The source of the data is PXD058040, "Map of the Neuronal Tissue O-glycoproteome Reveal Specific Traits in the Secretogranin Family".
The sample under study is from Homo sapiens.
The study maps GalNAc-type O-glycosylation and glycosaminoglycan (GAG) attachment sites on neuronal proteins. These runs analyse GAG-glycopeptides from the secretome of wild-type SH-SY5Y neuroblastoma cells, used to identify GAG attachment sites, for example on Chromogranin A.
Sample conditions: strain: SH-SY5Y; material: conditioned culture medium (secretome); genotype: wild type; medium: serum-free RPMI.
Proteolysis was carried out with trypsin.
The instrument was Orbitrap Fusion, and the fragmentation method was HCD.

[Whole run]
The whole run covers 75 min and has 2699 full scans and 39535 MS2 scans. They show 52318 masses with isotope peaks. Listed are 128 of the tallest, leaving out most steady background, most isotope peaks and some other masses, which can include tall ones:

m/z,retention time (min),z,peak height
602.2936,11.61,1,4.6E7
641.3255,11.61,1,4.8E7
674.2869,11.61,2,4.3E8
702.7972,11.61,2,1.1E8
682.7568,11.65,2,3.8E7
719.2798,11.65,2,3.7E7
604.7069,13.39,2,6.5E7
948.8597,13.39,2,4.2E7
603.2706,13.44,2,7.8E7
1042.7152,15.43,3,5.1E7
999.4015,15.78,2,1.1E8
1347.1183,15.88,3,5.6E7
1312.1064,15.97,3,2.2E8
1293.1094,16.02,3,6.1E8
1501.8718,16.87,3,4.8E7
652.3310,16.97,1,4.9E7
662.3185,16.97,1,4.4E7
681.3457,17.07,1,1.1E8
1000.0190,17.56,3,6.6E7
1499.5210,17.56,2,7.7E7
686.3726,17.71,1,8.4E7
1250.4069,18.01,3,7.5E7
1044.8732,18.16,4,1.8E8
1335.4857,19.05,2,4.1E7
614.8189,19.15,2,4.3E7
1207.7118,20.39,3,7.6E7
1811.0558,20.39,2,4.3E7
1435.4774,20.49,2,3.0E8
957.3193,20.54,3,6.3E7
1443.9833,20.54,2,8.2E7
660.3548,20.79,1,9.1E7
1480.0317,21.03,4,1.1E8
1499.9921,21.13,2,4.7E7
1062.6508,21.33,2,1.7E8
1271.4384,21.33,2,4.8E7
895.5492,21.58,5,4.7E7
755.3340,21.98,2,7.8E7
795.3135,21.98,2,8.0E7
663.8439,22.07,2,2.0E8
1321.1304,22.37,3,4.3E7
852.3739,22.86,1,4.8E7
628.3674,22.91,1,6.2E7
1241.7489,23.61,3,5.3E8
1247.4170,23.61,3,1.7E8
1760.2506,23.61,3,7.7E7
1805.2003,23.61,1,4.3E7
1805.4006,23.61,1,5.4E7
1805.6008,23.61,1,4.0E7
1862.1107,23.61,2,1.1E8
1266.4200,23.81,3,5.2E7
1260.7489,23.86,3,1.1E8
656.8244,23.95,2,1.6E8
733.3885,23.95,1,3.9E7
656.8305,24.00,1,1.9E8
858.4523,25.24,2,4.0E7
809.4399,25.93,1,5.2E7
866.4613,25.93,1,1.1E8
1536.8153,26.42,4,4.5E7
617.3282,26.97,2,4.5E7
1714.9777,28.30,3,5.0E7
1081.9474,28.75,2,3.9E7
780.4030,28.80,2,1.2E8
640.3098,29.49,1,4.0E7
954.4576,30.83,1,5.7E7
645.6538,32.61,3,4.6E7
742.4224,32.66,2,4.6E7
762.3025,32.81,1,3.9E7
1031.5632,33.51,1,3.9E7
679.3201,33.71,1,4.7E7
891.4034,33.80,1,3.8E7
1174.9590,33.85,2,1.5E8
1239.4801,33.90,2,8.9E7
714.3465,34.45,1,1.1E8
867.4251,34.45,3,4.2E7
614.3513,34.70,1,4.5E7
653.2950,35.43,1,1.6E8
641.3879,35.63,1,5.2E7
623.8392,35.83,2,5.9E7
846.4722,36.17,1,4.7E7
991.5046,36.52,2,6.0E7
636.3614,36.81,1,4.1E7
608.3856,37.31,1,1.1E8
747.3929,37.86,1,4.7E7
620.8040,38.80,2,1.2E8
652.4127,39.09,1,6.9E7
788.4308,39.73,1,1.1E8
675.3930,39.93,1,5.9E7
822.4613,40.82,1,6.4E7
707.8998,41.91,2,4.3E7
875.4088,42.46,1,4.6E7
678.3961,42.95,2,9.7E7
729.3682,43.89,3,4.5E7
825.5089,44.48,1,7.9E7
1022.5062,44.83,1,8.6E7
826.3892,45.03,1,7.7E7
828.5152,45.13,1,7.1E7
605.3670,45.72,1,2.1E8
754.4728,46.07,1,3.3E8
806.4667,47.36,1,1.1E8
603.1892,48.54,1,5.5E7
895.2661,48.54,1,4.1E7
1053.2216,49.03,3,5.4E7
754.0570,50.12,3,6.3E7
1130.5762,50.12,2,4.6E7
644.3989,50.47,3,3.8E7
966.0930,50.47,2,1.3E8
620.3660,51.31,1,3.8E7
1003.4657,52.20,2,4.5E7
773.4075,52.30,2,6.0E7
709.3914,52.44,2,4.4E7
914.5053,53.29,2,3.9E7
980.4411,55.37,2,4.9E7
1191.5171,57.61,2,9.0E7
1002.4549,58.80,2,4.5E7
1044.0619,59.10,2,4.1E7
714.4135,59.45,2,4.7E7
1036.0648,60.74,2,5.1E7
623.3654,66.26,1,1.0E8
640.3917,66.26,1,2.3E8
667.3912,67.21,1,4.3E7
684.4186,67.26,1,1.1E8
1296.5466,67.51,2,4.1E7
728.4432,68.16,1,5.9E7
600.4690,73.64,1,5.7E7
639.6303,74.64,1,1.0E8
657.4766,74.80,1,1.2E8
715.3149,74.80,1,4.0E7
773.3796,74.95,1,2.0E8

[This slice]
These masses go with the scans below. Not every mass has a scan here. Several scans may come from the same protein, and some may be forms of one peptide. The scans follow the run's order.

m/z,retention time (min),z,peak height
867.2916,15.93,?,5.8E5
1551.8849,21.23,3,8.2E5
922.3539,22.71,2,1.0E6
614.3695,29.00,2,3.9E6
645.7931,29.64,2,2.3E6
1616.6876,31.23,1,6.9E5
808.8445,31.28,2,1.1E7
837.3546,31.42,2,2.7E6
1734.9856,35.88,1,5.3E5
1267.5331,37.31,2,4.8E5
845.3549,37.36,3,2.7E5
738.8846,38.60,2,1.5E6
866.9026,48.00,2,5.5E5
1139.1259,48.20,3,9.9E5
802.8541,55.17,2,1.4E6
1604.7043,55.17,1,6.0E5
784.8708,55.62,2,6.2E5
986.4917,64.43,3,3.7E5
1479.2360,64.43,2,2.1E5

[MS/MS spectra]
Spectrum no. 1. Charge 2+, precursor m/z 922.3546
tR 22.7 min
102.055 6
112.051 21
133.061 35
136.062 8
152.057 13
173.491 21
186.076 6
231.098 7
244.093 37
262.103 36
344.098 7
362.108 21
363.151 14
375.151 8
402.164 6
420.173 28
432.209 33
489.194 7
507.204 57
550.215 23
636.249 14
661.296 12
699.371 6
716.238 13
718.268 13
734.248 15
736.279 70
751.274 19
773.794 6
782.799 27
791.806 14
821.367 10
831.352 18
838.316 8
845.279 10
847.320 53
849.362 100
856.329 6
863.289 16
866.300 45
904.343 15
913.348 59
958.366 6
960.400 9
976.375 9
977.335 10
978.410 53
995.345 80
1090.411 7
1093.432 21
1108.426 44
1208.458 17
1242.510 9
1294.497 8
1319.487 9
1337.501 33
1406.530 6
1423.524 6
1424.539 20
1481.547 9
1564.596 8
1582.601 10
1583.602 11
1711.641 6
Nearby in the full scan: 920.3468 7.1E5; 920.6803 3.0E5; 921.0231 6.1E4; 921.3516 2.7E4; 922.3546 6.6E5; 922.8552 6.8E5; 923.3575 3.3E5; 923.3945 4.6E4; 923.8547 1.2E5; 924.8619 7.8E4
Suggested sequence: FSGEEGEIEDDESGTEN
Est. probability: 98%
Lower-ranked matches: -
Source protein: Thyroid hormone receptor-associated protein 3 (THRAP3, Q9Y2W1)
Labelled peaks:
- immonium E, 102.055
- y1, 133.061
- int(TE), 231.098
- y2-18, 244.093
- y2, 262.103
- y3, 363.151
- int(ESGT), 375.151
- y4-18, 402.164
- y4, 420.173
- y5-18, 489.194
- y5, 507.204
- b5, 550.215
- y6, 636.249
- b7-18, 718.268
- y7-17, 734.248
- b7, 736.279
- y7, 751.274
- a8, 821.367
- b8-18, 831.352
- b8, 849.362
- y8, 866.300
- precursor-18(2+), 913.348
- b9-18, 960.400
- y9-18, 977.335
- b9, 978.410
- y9, 995.345
- y10-18, 1090.411
- b10, 1093.432
- y10, 1108.426
- b11, 1208.458
- y12, 1294.497
- b12-18, 1319.487
- b12, 1337.501
- b13-18, 1406.530
- y13, 1423.524
- b13, 1424.539
- b14, 1481.547
- b15-18, 1564.596
- b15, 1582.601
- b15 isotope, 1583.602
- b16, 1711.641

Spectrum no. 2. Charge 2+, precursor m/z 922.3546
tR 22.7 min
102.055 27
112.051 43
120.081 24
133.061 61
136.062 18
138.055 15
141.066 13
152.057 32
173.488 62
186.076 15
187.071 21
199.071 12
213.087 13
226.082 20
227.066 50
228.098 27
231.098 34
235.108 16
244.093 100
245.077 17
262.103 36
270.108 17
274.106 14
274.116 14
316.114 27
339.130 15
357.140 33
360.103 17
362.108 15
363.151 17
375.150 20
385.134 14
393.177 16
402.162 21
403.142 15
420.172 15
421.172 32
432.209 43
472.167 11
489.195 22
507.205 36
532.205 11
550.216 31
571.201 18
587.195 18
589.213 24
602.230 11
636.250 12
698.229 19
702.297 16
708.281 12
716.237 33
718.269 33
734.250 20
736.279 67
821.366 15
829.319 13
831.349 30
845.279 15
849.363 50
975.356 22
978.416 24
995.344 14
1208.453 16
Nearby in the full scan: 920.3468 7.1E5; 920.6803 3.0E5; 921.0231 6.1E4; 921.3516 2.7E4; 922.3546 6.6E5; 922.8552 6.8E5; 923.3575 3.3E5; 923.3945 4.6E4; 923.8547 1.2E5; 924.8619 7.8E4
Same precursor as scan 1 and at about the same time. Recurring here: that scan's b11, y1, y2, y3, y4, y5, y6 and y9.
Suggested sequence: FSGEEGEIEDDESGTEN
Est. probability: 99%
Lower-ranked matches: -
Source protein: Thyroid hormone receptor-associated protein 3 (THRAP3, Q9Y2W1)
Labelled peaks:
- immonium E, 102.055
- immonium F, 120.081
- y1, 133.061
- int(GE), 187.071
- int(TE-18), 213.087
- int(TE), 231.098
- b2, 235.108
- y2-18, 244.093
- y2-17, 245.077
- y2, 262.103
- int(SGE), 274.106
- b3-18, 274.116
- int(GEE), 316.114
- int(EDD), 360.103
- y3, 363.151
- int(ESGT), 375.150
- a4, 393.177
- y4-18, 402.162
- y4-17, 403.142
- y4, 420.172
- b4, 421.172
- y5-18, 489.195
- y5, 507.205
- b5-18, 532.205
- b5, 550.216
- y6, 636.250
- a7, 708.281
- b7-18, 718.269
- y7-17, 734.250
- b7, 736.279
- a8, 821.366
- b8-18, 831.349
- b8, 849.363
- y9, 995.344
- b11, 1208.453

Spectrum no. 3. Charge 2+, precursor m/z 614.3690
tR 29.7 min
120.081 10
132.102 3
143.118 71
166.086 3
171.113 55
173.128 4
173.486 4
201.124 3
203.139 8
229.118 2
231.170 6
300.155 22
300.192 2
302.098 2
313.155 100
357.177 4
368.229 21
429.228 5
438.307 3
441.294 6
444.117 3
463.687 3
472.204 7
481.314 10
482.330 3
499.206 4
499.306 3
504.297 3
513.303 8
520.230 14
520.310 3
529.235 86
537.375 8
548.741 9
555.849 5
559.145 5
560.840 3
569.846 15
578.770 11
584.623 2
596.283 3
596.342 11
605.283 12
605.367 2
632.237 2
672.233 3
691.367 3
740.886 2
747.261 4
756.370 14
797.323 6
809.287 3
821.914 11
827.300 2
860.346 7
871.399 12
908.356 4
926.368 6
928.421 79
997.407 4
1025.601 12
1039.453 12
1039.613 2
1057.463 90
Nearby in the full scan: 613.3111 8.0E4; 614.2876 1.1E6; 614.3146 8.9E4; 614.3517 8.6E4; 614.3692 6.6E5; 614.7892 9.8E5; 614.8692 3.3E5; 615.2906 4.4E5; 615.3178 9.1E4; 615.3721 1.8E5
Suggested sequence: PKLVVSTQTALA
Est. probability: 50%
Lower-ranked matches: -
Source protein: Albumin (ALB, P02769, Bos taurus), a common contaminant, if the peptide is right
Labelled peaks:
- y2, 203.139
- b4, 438.307
- b10-18(2+), 504.297
- b10(2+), 513.303
- b5, 537.375
- b11-18(2+), 560.840
- b11(2+), 569.846
- precursor-18(2+), 605.367
- y7, 691.367
- b10, 1025.601

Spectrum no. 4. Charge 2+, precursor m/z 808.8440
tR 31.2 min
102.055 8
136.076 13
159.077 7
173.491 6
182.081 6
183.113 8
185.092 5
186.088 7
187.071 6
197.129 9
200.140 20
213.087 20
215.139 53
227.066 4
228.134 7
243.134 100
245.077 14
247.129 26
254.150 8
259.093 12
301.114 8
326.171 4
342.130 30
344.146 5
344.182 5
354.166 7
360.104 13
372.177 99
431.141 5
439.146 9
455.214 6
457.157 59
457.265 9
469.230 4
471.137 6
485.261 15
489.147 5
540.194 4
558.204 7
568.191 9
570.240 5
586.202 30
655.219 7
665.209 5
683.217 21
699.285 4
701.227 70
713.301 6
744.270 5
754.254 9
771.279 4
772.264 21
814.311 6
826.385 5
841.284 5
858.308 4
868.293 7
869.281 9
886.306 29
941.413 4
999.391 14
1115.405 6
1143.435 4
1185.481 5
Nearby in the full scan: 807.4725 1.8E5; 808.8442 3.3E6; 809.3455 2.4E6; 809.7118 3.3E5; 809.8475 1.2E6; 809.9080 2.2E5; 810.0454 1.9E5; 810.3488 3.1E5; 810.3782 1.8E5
Suggested sequence: LEELPDEDEDANLD
Est. probability: 99%
Lower-ranked matches: -
Source protein: Retrotransposon-like protein 1 (RTL1, A6NKG5)
Labelled peaks:
- immonium E, 102.055
- a2, 215.139
- b2, 243.134
- y2, 247.129
- int(DAN), 301.114
- int(LPD), 326.171
- int(PDE), 342.130
- y3-17, 344.146
- a3, 344.182
- b3-18, 354.166
- int(DED), 360.104
- b3, 372.177
- int(DEDA), 431.141
- int(ELPD), 455.214
- int(PDED), 457.157
- a4, 457.265
- int(EELP), 469.230
- b4, 485.261
- int(DEDE), 489.147
- int(PDEDE), 586.202
- int(PDEDED), 701.227
- b7, 826.385
- b8, 941.413
- y10-17, 1115.405
- b10, 1185.481

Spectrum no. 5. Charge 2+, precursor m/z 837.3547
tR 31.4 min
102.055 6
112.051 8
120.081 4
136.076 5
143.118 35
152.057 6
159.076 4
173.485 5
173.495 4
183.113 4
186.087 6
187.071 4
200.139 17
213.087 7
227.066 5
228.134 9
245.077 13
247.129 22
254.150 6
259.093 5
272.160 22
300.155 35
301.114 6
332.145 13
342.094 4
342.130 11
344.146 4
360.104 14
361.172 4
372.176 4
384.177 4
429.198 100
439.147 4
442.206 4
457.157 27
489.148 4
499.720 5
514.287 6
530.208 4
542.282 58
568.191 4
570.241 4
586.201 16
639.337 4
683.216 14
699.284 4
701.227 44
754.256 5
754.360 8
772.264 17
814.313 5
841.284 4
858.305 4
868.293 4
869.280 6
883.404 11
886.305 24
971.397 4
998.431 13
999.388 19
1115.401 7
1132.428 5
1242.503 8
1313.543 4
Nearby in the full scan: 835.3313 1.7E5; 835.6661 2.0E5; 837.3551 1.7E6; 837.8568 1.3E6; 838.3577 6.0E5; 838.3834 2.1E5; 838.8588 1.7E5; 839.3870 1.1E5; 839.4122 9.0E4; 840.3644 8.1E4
Relative to scan 4, this peptide measures about 57.02 Da heavier. Recurring here: scan 4's y2. Moved by the same mass: scan 4's b2 to 300.155, b3 to 429.198, b4 to 542.282, b7 to 883.404, b8 to 998.431.
Suggested sequence: (cam)-LEELPDEDEDANLD
Est. probability: 70%
Lower-ranked matches: -
Source protein: Retrotransposon-like protein 1 (RTL1, A6NKG5), if the peptide is right
Labelled peaks:
- immonium E, 102.055
- a1, 143.118
- int(DA-28), 159.076
- int(AN), 186.087
- int(DA), 187.071
- int(NL-28), 200.139
- int(PD), 213.087
- int(DE-18), 227.066
- int(NL), 228.134
- int(DE), 245.077
- y2, 247.129
- int(EE), 259.093
- a2, 272.160
- b2, 300.155
- int(DAN), 301.114
- int(DED-18), 342.094
- int(PDE), 342.130
- y3-17, 344.146
- int(DED), 360.104
- y3, 361.172
- int(EEL), 372.176
- b3, 429.198
- int(PDED), 457.157
- int(DEDE), 489.148
- a4, 514.287
- y5-17, 530.208
- b4, 542.282
- int(PDEDE), 586.201
- b5, 639.337
- int(PDEDED), 701.227
- b6, 754.360
- b7, 883.404
- b8, 998.431
- y10-17, 1115.401
- y10, 1132.428
- b10, 1242.503
- b11, 1313.543

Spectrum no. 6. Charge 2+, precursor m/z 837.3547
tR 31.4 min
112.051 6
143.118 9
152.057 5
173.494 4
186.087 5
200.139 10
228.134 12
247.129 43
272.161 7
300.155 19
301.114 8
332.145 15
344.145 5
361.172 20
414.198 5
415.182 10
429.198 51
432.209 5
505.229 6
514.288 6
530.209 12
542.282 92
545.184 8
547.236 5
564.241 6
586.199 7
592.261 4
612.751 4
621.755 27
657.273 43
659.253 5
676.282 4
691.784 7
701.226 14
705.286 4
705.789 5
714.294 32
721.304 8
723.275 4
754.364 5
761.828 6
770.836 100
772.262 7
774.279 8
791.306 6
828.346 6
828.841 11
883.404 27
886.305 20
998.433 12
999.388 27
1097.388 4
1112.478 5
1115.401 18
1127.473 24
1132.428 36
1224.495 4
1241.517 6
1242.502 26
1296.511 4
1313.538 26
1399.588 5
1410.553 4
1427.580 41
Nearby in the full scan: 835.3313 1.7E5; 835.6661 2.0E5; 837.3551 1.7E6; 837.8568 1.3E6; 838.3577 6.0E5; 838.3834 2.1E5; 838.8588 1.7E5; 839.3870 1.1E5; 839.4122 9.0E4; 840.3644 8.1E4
Suggested sequence: LE(cam)ELPDEDEDANLD
Est. probability: 50%
Lower-ranked matches: -
Source protein: Retrotransposon-like protein 1 (RTL1, A6NKG5), if the peptide is right
Labelled peaks:
- int(AN), 186.087
- int(NL-28), 200.139
- int(NL), 228.134
- y2, 247.129
- a2, 272.161
- b2, 300.155
- int(DAN), 301.114
- y3-17, 344.145
- y3, 361.172
- y4-18, 414.198
- y4-17, 415.182
- b3, 429.198
- y4, 432.209
- a4, 514.288
- y5-17, 530.209
- b4, 542.282
- y5, 547.236
- int(PDEDE), 586.199
- y6-17, 659.253
- y6, 676.282
- int(PDEDED), 701.226
- b6, 754.364
- y7-17, 774.279
- y7, 791.306
- precursor-18(2+), 828.346
- precursor-17(2+), 828.841
- b7, 883.404
- b8, 998.433
- y10-17, 1115.401
- b9, 1127.473
- y10, 1132.428
- b10-18, 1224.495
- b10, 1242.502
- b11, 1313.538
- a12, 1399.588
- b12-17, 1410.553
- b12, 1427.580

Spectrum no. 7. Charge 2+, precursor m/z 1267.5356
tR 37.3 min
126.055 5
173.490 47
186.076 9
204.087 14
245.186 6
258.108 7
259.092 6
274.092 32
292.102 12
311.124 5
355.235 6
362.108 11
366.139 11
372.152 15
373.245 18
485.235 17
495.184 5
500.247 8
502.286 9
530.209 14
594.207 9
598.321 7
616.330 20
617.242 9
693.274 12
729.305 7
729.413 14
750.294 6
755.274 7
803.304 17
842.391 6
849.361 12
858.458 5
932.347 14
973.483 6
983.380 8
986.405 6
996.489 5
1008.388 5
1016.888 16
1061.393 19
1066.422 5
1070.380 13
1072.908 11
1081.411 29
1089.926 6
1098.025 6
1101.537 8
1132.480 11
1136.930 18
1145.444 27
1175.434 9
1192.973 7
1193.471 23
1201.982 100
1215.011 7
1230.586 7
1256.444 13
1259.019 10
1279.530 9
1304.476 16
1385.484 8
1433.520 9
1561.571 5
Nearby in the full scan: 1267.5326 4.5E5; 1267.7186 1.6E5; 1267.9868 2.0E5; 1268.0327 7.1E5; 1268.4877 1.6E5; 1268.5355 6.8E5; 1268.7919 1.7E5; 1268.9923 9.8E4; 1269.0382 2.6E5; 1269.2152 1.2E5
Suggested sequence: DPSTESGEEENEEQDELNEQIL
Est. probability: 99%
Lower-ranked matches: -
Source protein: Retrotransposon-like protein 1 (RTL1, A6NKG5)
Labelled peaks:
- y2, 245.186
- y3-18, 355.235
- int(NEQ), 372.152
- y3, 373.245
- int(LNEQ), 485.235
- y4, 502.286
- b5, 530.209
- y5-18, 598.321
- y5, 616.330
- b6, 617.242
- y6, 729.413
- b8, 803.304
- y7, 858.458
- b9, 932.347
- y8, 973.483
- b10, 1061.393
- y9, 1101.537
- b11, 1175.434
- y10, 1230.586
- precursor-17(2+), 1259.019
- b12, 1304.476
- b13, 1433.520
- b14, 1561.571

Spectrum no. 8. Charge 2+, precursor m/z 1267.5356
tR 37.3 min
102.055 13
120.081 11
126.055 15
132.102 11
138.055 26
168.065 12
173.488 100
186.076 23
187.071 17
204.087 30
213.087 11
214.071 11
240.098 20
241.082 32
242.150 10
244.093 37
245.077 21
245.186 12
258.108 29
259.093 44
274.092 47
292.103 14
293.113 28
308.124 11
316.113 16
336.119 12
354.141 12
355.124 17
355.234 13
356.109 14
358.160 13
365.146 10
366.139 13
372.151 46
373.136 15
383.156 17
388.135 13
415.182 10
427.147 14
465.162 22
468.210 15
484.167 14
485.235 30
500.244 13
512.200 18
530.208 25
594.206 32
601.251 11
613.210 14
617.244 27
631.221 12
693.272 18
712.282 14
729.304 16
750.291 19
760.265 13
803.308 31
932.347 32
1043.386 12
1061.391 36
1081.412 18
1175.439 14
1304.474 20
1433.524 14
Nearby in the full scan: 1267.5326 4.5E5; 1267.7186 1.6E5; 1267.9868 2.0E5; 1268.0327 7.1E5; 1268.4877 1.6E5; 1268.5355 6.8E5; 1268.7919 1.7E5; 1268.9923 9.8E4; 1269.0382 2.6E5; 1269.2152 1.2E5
Same precursor as scan 7 and at about the same time. Shared peaks include that scan's b6, b8, b9, b10, b11, b12, b13 and y2.
Suggested sequence: DPSTESGEEENEEQDELNEQIL
Est. probability: 99%
Lower-ranked matches: -
Source protein: Retrotransposon-like protein 1 (RTL1, A6NKG5)
Labelled peaks:
- immonium E, 102.055
- y1, 132.102
- b2, 213.087
- y2, 245.186
- int(GEE), 316.113
- int(NEQ-18), 354.141
- int(EEN-18), 355.124
- y3-18, 355.234
- int(DEL), 358.160
- int(NEQ), 372.151
- int(EEN), 373.136
- b4-18, 383.156
- int(EEE), 388.135
- int(PSTE), 415.182
- int(LNEQ), 485.235
- b5-18, 512.200
- b5, 530.208
- b6, 617.244
- b8, 803.308
- b9, 932.347
- b10-18, 1043.386
- b10, 1061.391
- b11, 1175.439
- b12, 1304.474
- b13, 1433.524

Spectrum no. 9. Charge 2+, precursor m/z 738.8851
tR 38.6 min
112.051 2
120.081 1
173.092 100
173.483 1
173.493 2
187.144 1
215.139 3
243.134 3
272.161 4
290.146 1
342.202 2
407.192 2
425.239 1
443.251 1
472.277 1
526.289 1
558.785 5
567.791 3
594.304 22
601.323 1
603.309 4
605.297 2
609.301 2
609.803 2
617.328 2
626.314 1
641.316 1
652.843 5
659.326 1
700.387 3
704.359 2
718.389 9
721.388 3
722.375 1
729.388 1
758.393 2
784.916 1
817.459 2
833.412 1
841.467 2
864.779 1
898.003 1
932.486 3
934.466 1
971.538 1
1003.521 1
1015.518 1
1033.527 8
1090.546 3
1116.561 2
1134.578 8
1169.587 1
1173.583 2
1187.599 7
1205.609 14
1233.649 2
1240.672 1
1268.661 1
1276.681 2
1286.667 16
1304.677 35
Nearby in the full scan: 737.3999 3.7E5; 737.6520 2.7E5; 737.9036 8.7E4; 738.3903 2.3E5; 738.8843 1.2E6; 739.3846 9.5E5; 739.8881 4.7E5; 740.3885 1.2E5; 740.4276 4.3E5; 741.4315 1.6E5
Suggested sequence: TLSGLEVSM(ox)VTAVPG
Est. probability: 99%
Lower-ranked matches: -
Source protein: Glutathione reductase, mitochondrial (GSR, P00390)
Labelled peaks:
- y2, 173.092
- a2, 187.144
- b2, 215.139
- int(LE), 243.134
- y3, 272.161
- int(LEV), 342.202
- b5, 472.277
- b6, 601.323
- b7, 700.387
- b10-18, 1015.518
- b10, 1033.527
- b11-18, 1116.561
- b11, 1134.578
- b12-18, 1187.599
- b12, 1205.609
- b13-64, 1240.672
- a13, 1276.681
- b13-18, 1286.667
- b13, 1304.677

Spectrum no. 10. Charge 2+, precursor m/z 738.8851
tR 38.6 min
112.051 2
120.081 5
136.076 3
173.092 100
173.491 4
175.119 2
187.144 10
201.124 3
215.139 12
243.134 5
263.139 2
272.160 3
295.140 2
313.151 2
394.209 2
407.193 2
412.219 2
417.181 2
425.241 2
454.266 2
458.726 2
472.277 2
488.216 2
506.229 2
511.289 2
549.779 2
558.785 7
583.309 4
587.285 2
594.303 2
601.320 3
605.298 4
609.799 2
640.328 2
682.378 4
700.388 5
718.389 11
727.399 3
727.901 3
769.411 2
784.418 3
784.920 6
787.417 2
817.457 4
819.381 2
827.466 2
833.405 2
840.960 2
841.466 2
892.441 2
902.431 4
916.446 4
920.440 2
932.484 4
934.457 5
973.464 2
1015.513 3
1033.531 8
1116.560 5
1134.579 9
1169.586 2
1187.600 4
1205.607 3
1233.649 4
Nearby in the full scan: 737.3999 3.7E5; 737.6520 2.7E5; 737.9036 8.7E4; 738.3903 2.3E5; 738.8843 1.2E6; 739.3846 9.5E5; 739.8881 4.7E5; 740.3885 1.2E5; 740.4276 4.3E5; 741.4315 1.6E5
Same precursor as scan 9 and at about the same time. Recurring here: scan 9's b5, b6, b7, b10, b11, b12, y2 and y3.
Suggested sequence: TLSGLEVSM(ox)VTAVPG
Est. probability: 99%
Lower-ranked matches: -
Source protein: Glutathione reductase, mitochondrial (GSR, P00390)
Labelled peaks:
- y2, 173.092
- a2, 187.144
- int(LS), 201.124
- b2, 215.139
- int(LE), 243.134
- y3, 272.160
- b5-18, 454.266
- b5, 472.277
- b6-18, 583.309
- b6, 601.320
- b7-18, 682.378
- b7, 700.388
- b8-18, 769.411
- b8, 787.417
- b9-18, 916.446
- b9, 934.457
- b10-18, 1015.513
- b10, 1033.531
- b11-18, 1116.560
- b11, 1134.579
- b12-18, 1187.600
- b12, 1205.607

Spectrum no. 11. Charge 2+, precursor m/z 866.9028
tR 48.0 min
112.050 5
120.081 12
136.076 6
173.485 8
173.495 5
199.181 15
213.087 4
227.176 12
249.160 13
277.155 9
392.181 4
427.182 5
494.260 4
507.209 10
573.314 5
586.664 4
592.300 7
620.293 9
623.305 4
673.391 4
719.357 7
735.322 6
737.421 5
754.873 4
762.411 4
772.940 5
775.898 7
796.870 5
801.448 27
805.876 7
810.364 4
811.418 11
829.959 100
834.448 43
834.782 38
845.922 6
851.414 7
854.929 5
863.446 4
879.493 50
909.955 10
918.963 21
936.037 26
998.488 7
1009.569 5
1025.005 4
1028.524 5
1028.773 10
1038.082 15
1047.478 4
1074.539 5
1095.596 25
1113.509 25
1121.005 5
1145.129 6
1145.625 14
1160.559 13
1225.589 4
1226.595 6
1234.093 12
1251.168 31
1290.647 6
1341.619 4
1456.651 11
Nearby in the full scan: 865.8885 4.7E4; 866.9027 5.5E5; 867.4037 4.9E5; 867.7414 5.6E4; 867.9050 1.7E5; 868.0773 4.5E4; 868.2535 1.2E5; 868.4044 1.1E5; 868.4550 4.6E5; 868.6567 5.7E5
Suggested sequence: LYDDIDFDIEEFAK
Est. probability: 99%
Lower-ranked matches: -
Source protein: Cytosolic non-specific dipeptidase (CNDP2, Q96KP4)
Labelled peaks:
- immonium F, 120.081
- immonium Y, 136.076
- a2, 249.160
- b2, 277.155
- b3, 392.181
- y4, 494.260
- b4, 507.209
- a5, 592.300
- b5, 620.293
- y5, 623.305
- y6-17, 719.357
- b6, 735.322
- y13(2+), 810.364
- y7, 851.414
- y8, 998.488
- y9, 1113.509
- y10, 1226.595
- y11, 1341.619
- y12, 1456.651

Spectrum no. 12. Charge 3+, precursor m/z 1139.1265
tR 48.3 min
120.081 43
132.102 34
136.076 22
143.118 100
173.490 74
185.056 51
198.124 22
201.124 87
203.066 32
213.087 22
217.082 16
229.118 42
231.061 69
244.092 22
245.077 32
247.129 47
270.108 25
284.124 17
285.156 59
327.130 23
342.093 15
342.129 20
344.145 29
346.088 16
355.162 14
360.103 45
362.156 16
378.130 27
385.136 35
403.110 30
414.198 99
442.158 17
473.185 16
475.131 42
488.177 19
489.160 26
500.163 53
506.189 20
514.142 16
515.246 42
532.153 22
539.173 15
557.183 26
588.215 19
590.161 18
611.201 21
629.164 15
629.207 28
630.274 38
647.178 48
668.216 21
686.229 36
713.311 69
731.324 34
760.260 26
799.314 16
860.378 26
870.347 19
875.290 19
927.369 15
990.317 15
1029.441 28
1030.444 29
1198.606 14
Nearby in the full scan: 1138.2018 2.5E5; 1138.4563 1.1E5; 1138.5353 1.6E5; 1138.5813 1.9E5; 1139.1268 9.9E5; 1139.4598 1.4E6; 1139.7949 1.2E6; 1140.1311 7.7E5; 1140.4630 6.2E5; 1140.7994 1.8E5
Suggested sequence: WC(cam)C(cam)HC(cam)FPWC(cam)RGSGKSNVGTSGDHDDSAM(ox)K
Est. probability: 35%
Lower-ranked matches: -
Labelled peaks:
- immonium F, 120.081
- y5(2+), 284.124

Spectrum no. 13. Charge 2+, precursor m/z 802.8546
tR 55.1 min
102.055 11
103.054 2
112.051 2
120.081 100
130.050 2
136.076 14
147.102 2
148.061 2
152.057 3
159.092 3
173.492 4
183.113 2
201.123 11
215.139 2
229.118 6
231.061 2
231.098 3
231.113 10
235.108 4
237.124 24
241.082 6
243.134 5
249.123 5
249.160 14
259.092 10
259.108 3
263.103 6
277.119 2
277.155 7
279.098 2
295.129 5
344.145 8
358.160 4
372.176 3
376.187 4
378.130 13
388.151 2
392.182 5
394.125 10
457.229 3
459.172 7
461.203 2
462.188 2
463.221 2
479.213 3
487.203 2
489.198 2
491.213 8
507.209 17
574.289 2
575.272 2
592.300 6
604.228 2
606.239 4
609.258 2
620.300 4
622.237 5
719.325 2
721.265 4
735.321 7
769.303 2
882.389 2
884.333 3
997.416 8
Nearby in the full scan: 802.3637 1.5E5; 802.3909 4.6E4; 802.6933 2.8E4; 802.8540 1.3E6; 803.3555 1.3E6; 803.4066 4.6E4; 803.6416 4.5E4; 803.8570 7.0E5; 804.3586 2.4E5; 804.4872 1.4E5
Against scan 11, the neutral mass is about 128.10 Da lighter. The peaks in common include that scan's b2, b3, b4 and b6.
Suggested sequence: LYDDIDFDIEEFA
Est. probability: 99%
Lower-ranked matches: -
Source protein: Cytosolic non-specific dipeptidase (CNDP2, Q96KP4)
Labelled peaks:
- immonium E, 102.055
- immonium F, 120.081
- immonium Y, 136.076
- int(DI-28), 201.123
- int(IE-28), 215.139
- int(DI), 229.118
- int(DD), 231.061
- int(EE-28), 231.098
- int(DF-28), 235.108
- y2, 237.124
- int(EE-18), 241.082
- int(IE), 243.134
- int(EF-28), 249.123
- a2, 249.160
- int(EE), 259.092
- int(EF-18), 259.108
- int(DF), 263.103
- int(EF), 277.119
- b2, 277.155
- int(YD), 279.098
- int(DDI), 344.145
- int(DIE), 358.160
- int(IEE), 372.176
- int(IDF), 376.187
- int(DFD), 378.130
- b3, 392.182
- int(YDD), 394.125
- int(DDID), 459.172
- a4, 479.213
- int(DIEE), 487.203
- b4-18, 489.198
- int(DIDF), 491.213
- b4, 507.209
- b6, 735.321
- b7, 882.389
- b8, 997.416

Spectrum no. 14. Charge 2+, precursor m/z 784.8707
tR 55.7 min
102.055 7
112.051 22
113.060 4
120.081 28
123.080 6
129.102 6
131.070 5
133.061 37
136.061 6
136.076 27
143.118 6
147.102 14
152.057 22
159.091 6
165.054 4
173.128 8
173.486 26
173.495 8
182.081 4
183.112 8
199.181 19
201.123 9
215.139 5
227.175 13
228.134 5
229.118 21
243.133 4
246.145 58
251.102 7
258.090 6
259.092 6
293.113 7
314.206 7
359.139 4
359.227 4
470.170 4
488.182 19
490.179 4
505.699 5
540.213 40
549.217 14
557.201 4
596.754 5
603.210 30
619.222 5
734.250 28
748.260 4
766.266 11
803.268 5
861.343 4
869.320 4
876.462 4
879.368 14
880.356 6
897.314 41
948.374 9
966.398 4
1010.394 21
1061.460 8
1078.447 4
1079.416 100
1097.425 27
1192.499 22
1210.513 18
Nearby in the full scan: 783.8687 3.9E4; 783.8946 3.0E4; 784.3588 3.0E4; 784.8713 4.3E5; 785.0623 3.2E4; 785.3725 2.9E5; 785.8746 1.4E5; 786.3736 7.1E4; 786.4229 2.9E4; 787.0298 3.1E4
Suggested sequence: MPC(cam)TEDYLSLILN
Est. probability: 99%
Lower-ranked matches: -
Source protein: Albumin (ALB, P02769, Bos taurus), a common contaminant
Labelled peaks:
- immonium E, 102.055
- y1, 133.061
- immonium Y, 136.076
- int(LS-28), 173.128
- int(LS-18), 183.112
- int(LI-28), 199.181
- int(LS), 201.123
- int(LI), 227.175
- y2-18, 228.134
- y2-17, 229.118
- y2, 246.145
- int(PC(cam)), 258.090
- int(LSL), 314.206
- int(PC(cam)T), 359.139
- y3, 359.227
- int(PC(cam)TE), 488.182
- b4, 490.179
- int(PC(cam)TED), 603.210
- b5, 619.222
- b6, 734.250
- a7, 869.320
- b7, 897.314
- b8, 1010.394
- b9-18, 1079.416
- b9, 1097.425
- b10-18, 1192.499
- b10, 1210.513

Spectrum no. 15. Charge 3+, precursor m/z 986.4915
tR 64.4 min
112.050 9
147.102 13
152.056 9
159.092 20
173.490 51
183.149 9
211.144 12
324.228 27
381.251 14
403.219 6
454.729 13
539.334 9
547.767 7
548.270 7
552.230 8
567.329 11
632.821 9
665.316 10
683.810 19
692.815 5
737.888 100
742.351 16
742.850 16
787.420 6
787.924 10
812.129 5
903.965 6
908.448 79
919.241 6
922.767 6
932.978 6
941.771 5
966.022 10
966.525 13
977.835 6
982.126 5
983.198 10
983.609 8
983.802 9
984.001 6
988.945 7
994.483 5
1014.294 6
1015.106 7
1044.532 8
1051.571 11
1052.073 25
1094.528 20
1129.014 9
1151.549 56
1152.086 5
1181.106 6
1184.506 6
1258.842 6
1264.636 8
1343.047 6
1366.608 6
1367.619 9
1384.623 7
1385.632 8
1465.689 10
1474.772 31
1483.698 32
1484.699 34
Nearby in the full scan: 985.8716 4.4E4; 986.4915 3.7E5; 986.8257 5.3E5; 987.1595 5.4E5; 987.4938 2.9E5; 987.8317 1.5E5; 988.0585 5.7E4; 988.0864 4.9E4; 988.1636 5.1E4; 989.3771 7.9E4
Suggested sequence: SATEYIDEFQSLVPILGWPDEVLQAH
Est. probability: 90%
Lower-ranked matches: -
Source protein: Retrotransposon-like protein 1 (RTL1, A6NKG5)
Labelled peaks:
- immonium W, 159.092
- int(PI-28), 183.149
- int(PI), 211.144
- int(PIL), 324.228
- int(PILG), 381.251
- y8(2+), 454.729
- y9(2+), 547.767
- y9(2+) isotope, 548.270
- b5, 552.230
- y5, 567.329
- y11(2+), 632.821
- b6, 665.316
- y13(2+), 737.888
- y14(2+), 787.420
- y14(2+) isotope, 787.924
- y8, 908.448
- y9, 1094.528
- y10, 1151.549
- b10, 1184.506
- y11, 1264.636
- b12-18, 1366.608
- b12-18 isotope, 1367.619
- b12, 1384.623
- b12 isotope, 1385.632
- b13-18, 1465.689
- y13, 1474.772
- b13, 1483.698
- b13 isotope, 1484.699

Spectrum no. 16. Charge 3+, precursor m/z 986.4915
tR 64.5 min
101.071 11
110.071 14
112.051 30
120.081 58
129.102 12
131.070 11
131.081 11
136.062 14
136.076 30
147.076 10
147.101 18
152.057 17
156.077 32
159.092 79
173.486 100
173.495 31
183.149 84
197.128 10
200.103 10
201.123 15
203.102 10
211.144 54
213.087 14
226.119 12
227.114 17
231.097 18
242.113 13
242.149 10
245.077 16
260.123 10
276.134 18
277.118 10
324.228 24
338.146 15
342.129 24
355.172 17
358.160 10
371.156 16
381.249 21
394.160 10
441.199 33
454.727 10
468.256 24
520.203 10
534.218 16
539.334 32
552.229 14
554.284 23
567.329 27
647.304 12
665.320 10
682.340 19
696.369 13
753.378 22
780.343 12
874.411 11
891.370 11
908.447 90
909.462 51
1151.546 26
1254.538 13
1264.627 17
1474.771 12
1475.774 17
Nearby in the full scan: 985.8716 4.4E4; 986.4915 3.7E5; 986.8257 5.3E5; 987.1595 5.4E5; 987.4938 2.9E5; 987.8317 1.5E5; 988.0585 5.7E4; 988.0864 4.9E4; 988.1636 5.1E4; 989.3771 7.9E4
Same precursor as scan 15 and at about the same time. Recurring here: scan 15's b5, b6, y5, y8, y8(2+), y10, y11 and y13.
Suggested sequence: SATEYIDEFQSLVPILGWPDEVLQAH
Est. probability: 99%
Lower-ranked matches: -
Source protein: Retrotransposon-like protein 1 (RTL1, A6NKG5)
Labelled peaks:
- immonium Q, 101.071
- immonium H, 110.071
- immonium F, 120.081
- a2, 131.081
- immonium Y, 136.076
- y1, 156.077
- immonium W, 159.092
- int(PI-28), 183.149
- int(VP), 197.128
- int(QA), 200.103
- int(SL), 201.123
- int(TE-28), 203.102
- int(PI), 211.144
- int(PD), 213.087
- y4-17(2+), 226.119
- y2, 227.114
- int(TE), 231.097
- b3-18, 242.113
- int(LQ), 242.149
- int(DE), 245.077
- b3, 260.123
- int(FQ), 276.134
- int(EF), 277.118
- int(PIL), 324.228
- y3-17, 338.146
- int(PDE), 342.129
- y3, 355.172
- int(IDE), 358.160
- b4-18, 371.156
- int(PILG), 381.249
- int(TEY), 394.160
- int(PDEV), 441.199
- y8(2+), 454.727
- y4, 468.256
- int(DEFQ), 520.203
- b5-18, 534.218
- b5, 552.229
- int(PDEVL), 554.284
- y5, 567.329
- b6-18, 647.304
- b6, 665.320
- int(PDEVLQ), 682.340
- y6, 696.369
- b7, 780.343
- b8-18, 891.370
- y8, 908.447
- y10, 1151.546
- y11, 1264.627
- y13, 1474.771
- y13 isotope, 1475.774

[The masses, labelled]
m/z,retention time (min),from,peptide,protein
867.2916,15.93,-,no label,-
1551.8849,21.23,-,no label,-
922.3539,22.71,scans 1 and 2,FSGEEGEIEDDESGTEN,THRAP3
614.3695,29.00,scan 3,PKLVVSTQTALA (uncertain),"ALB of Bos taurus, a contaminant, if the peptide is right"
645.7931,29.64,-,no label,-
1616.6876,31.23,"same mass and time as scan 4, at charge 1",LEELPDEDEDANLD,RTL1
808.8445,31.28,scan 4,LEELPDEDEDANLD,RTL1
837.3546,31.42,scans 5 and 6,(cam)-LEELPDEDEDANLD (uncertain),"RTL1, if the peptide is right"
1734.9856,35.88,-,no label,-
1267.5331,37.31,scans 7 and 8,DPSTESGEEENEEQDELNEQIL,RTL1
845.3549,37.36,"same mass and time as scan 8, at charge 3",DPSTESGEEENEEQDELNEQIL,RTL1
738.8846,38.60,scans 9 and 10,TLSGLEVSM(ox)VTAVPG,GSR
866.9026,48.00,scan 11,LYDDIDFDIEEFAK,CNDP2
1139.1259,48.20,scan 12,WC(cam)C(cam)HC(cam)FPWC(cam)RGSGKSNVGTSGDHDDSAM(ox)K (only a guess),-
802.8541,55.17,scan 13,LYDDIDFDIEEFA,CNDP2
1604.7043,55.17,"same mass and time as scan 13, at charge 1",LYDDIDFDIEEFA,CNDP2
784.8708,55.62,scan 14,MPC(cam)TEDYLSLILN,"ALB of Bos taurus, a contaminant"
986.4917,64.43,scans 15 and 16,SATEYIDEFQSLVPILGWPDEVLQAH,RTL1
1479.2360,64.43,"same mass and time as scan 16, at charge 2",SATEYIDEFQSLVPILGWPDEVLQAH,RTL1

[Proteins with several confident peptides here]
- Scans 4, 7, 8, 15 and 16: 3 peptides of Retrotransposon-like protein 1 (RTL1, A6NKG5). These scans cover residues 300-325, 1025-1046 and 1345-1358 of its 1358 residues. Scans 5 and 6 may belong here too.
- Scans 11 and 13: 2 peptides of Cytosolic non-specific dipeptidase (CNDP2, Q96KP4). These scans cover residues 276-289 of its 475 residues.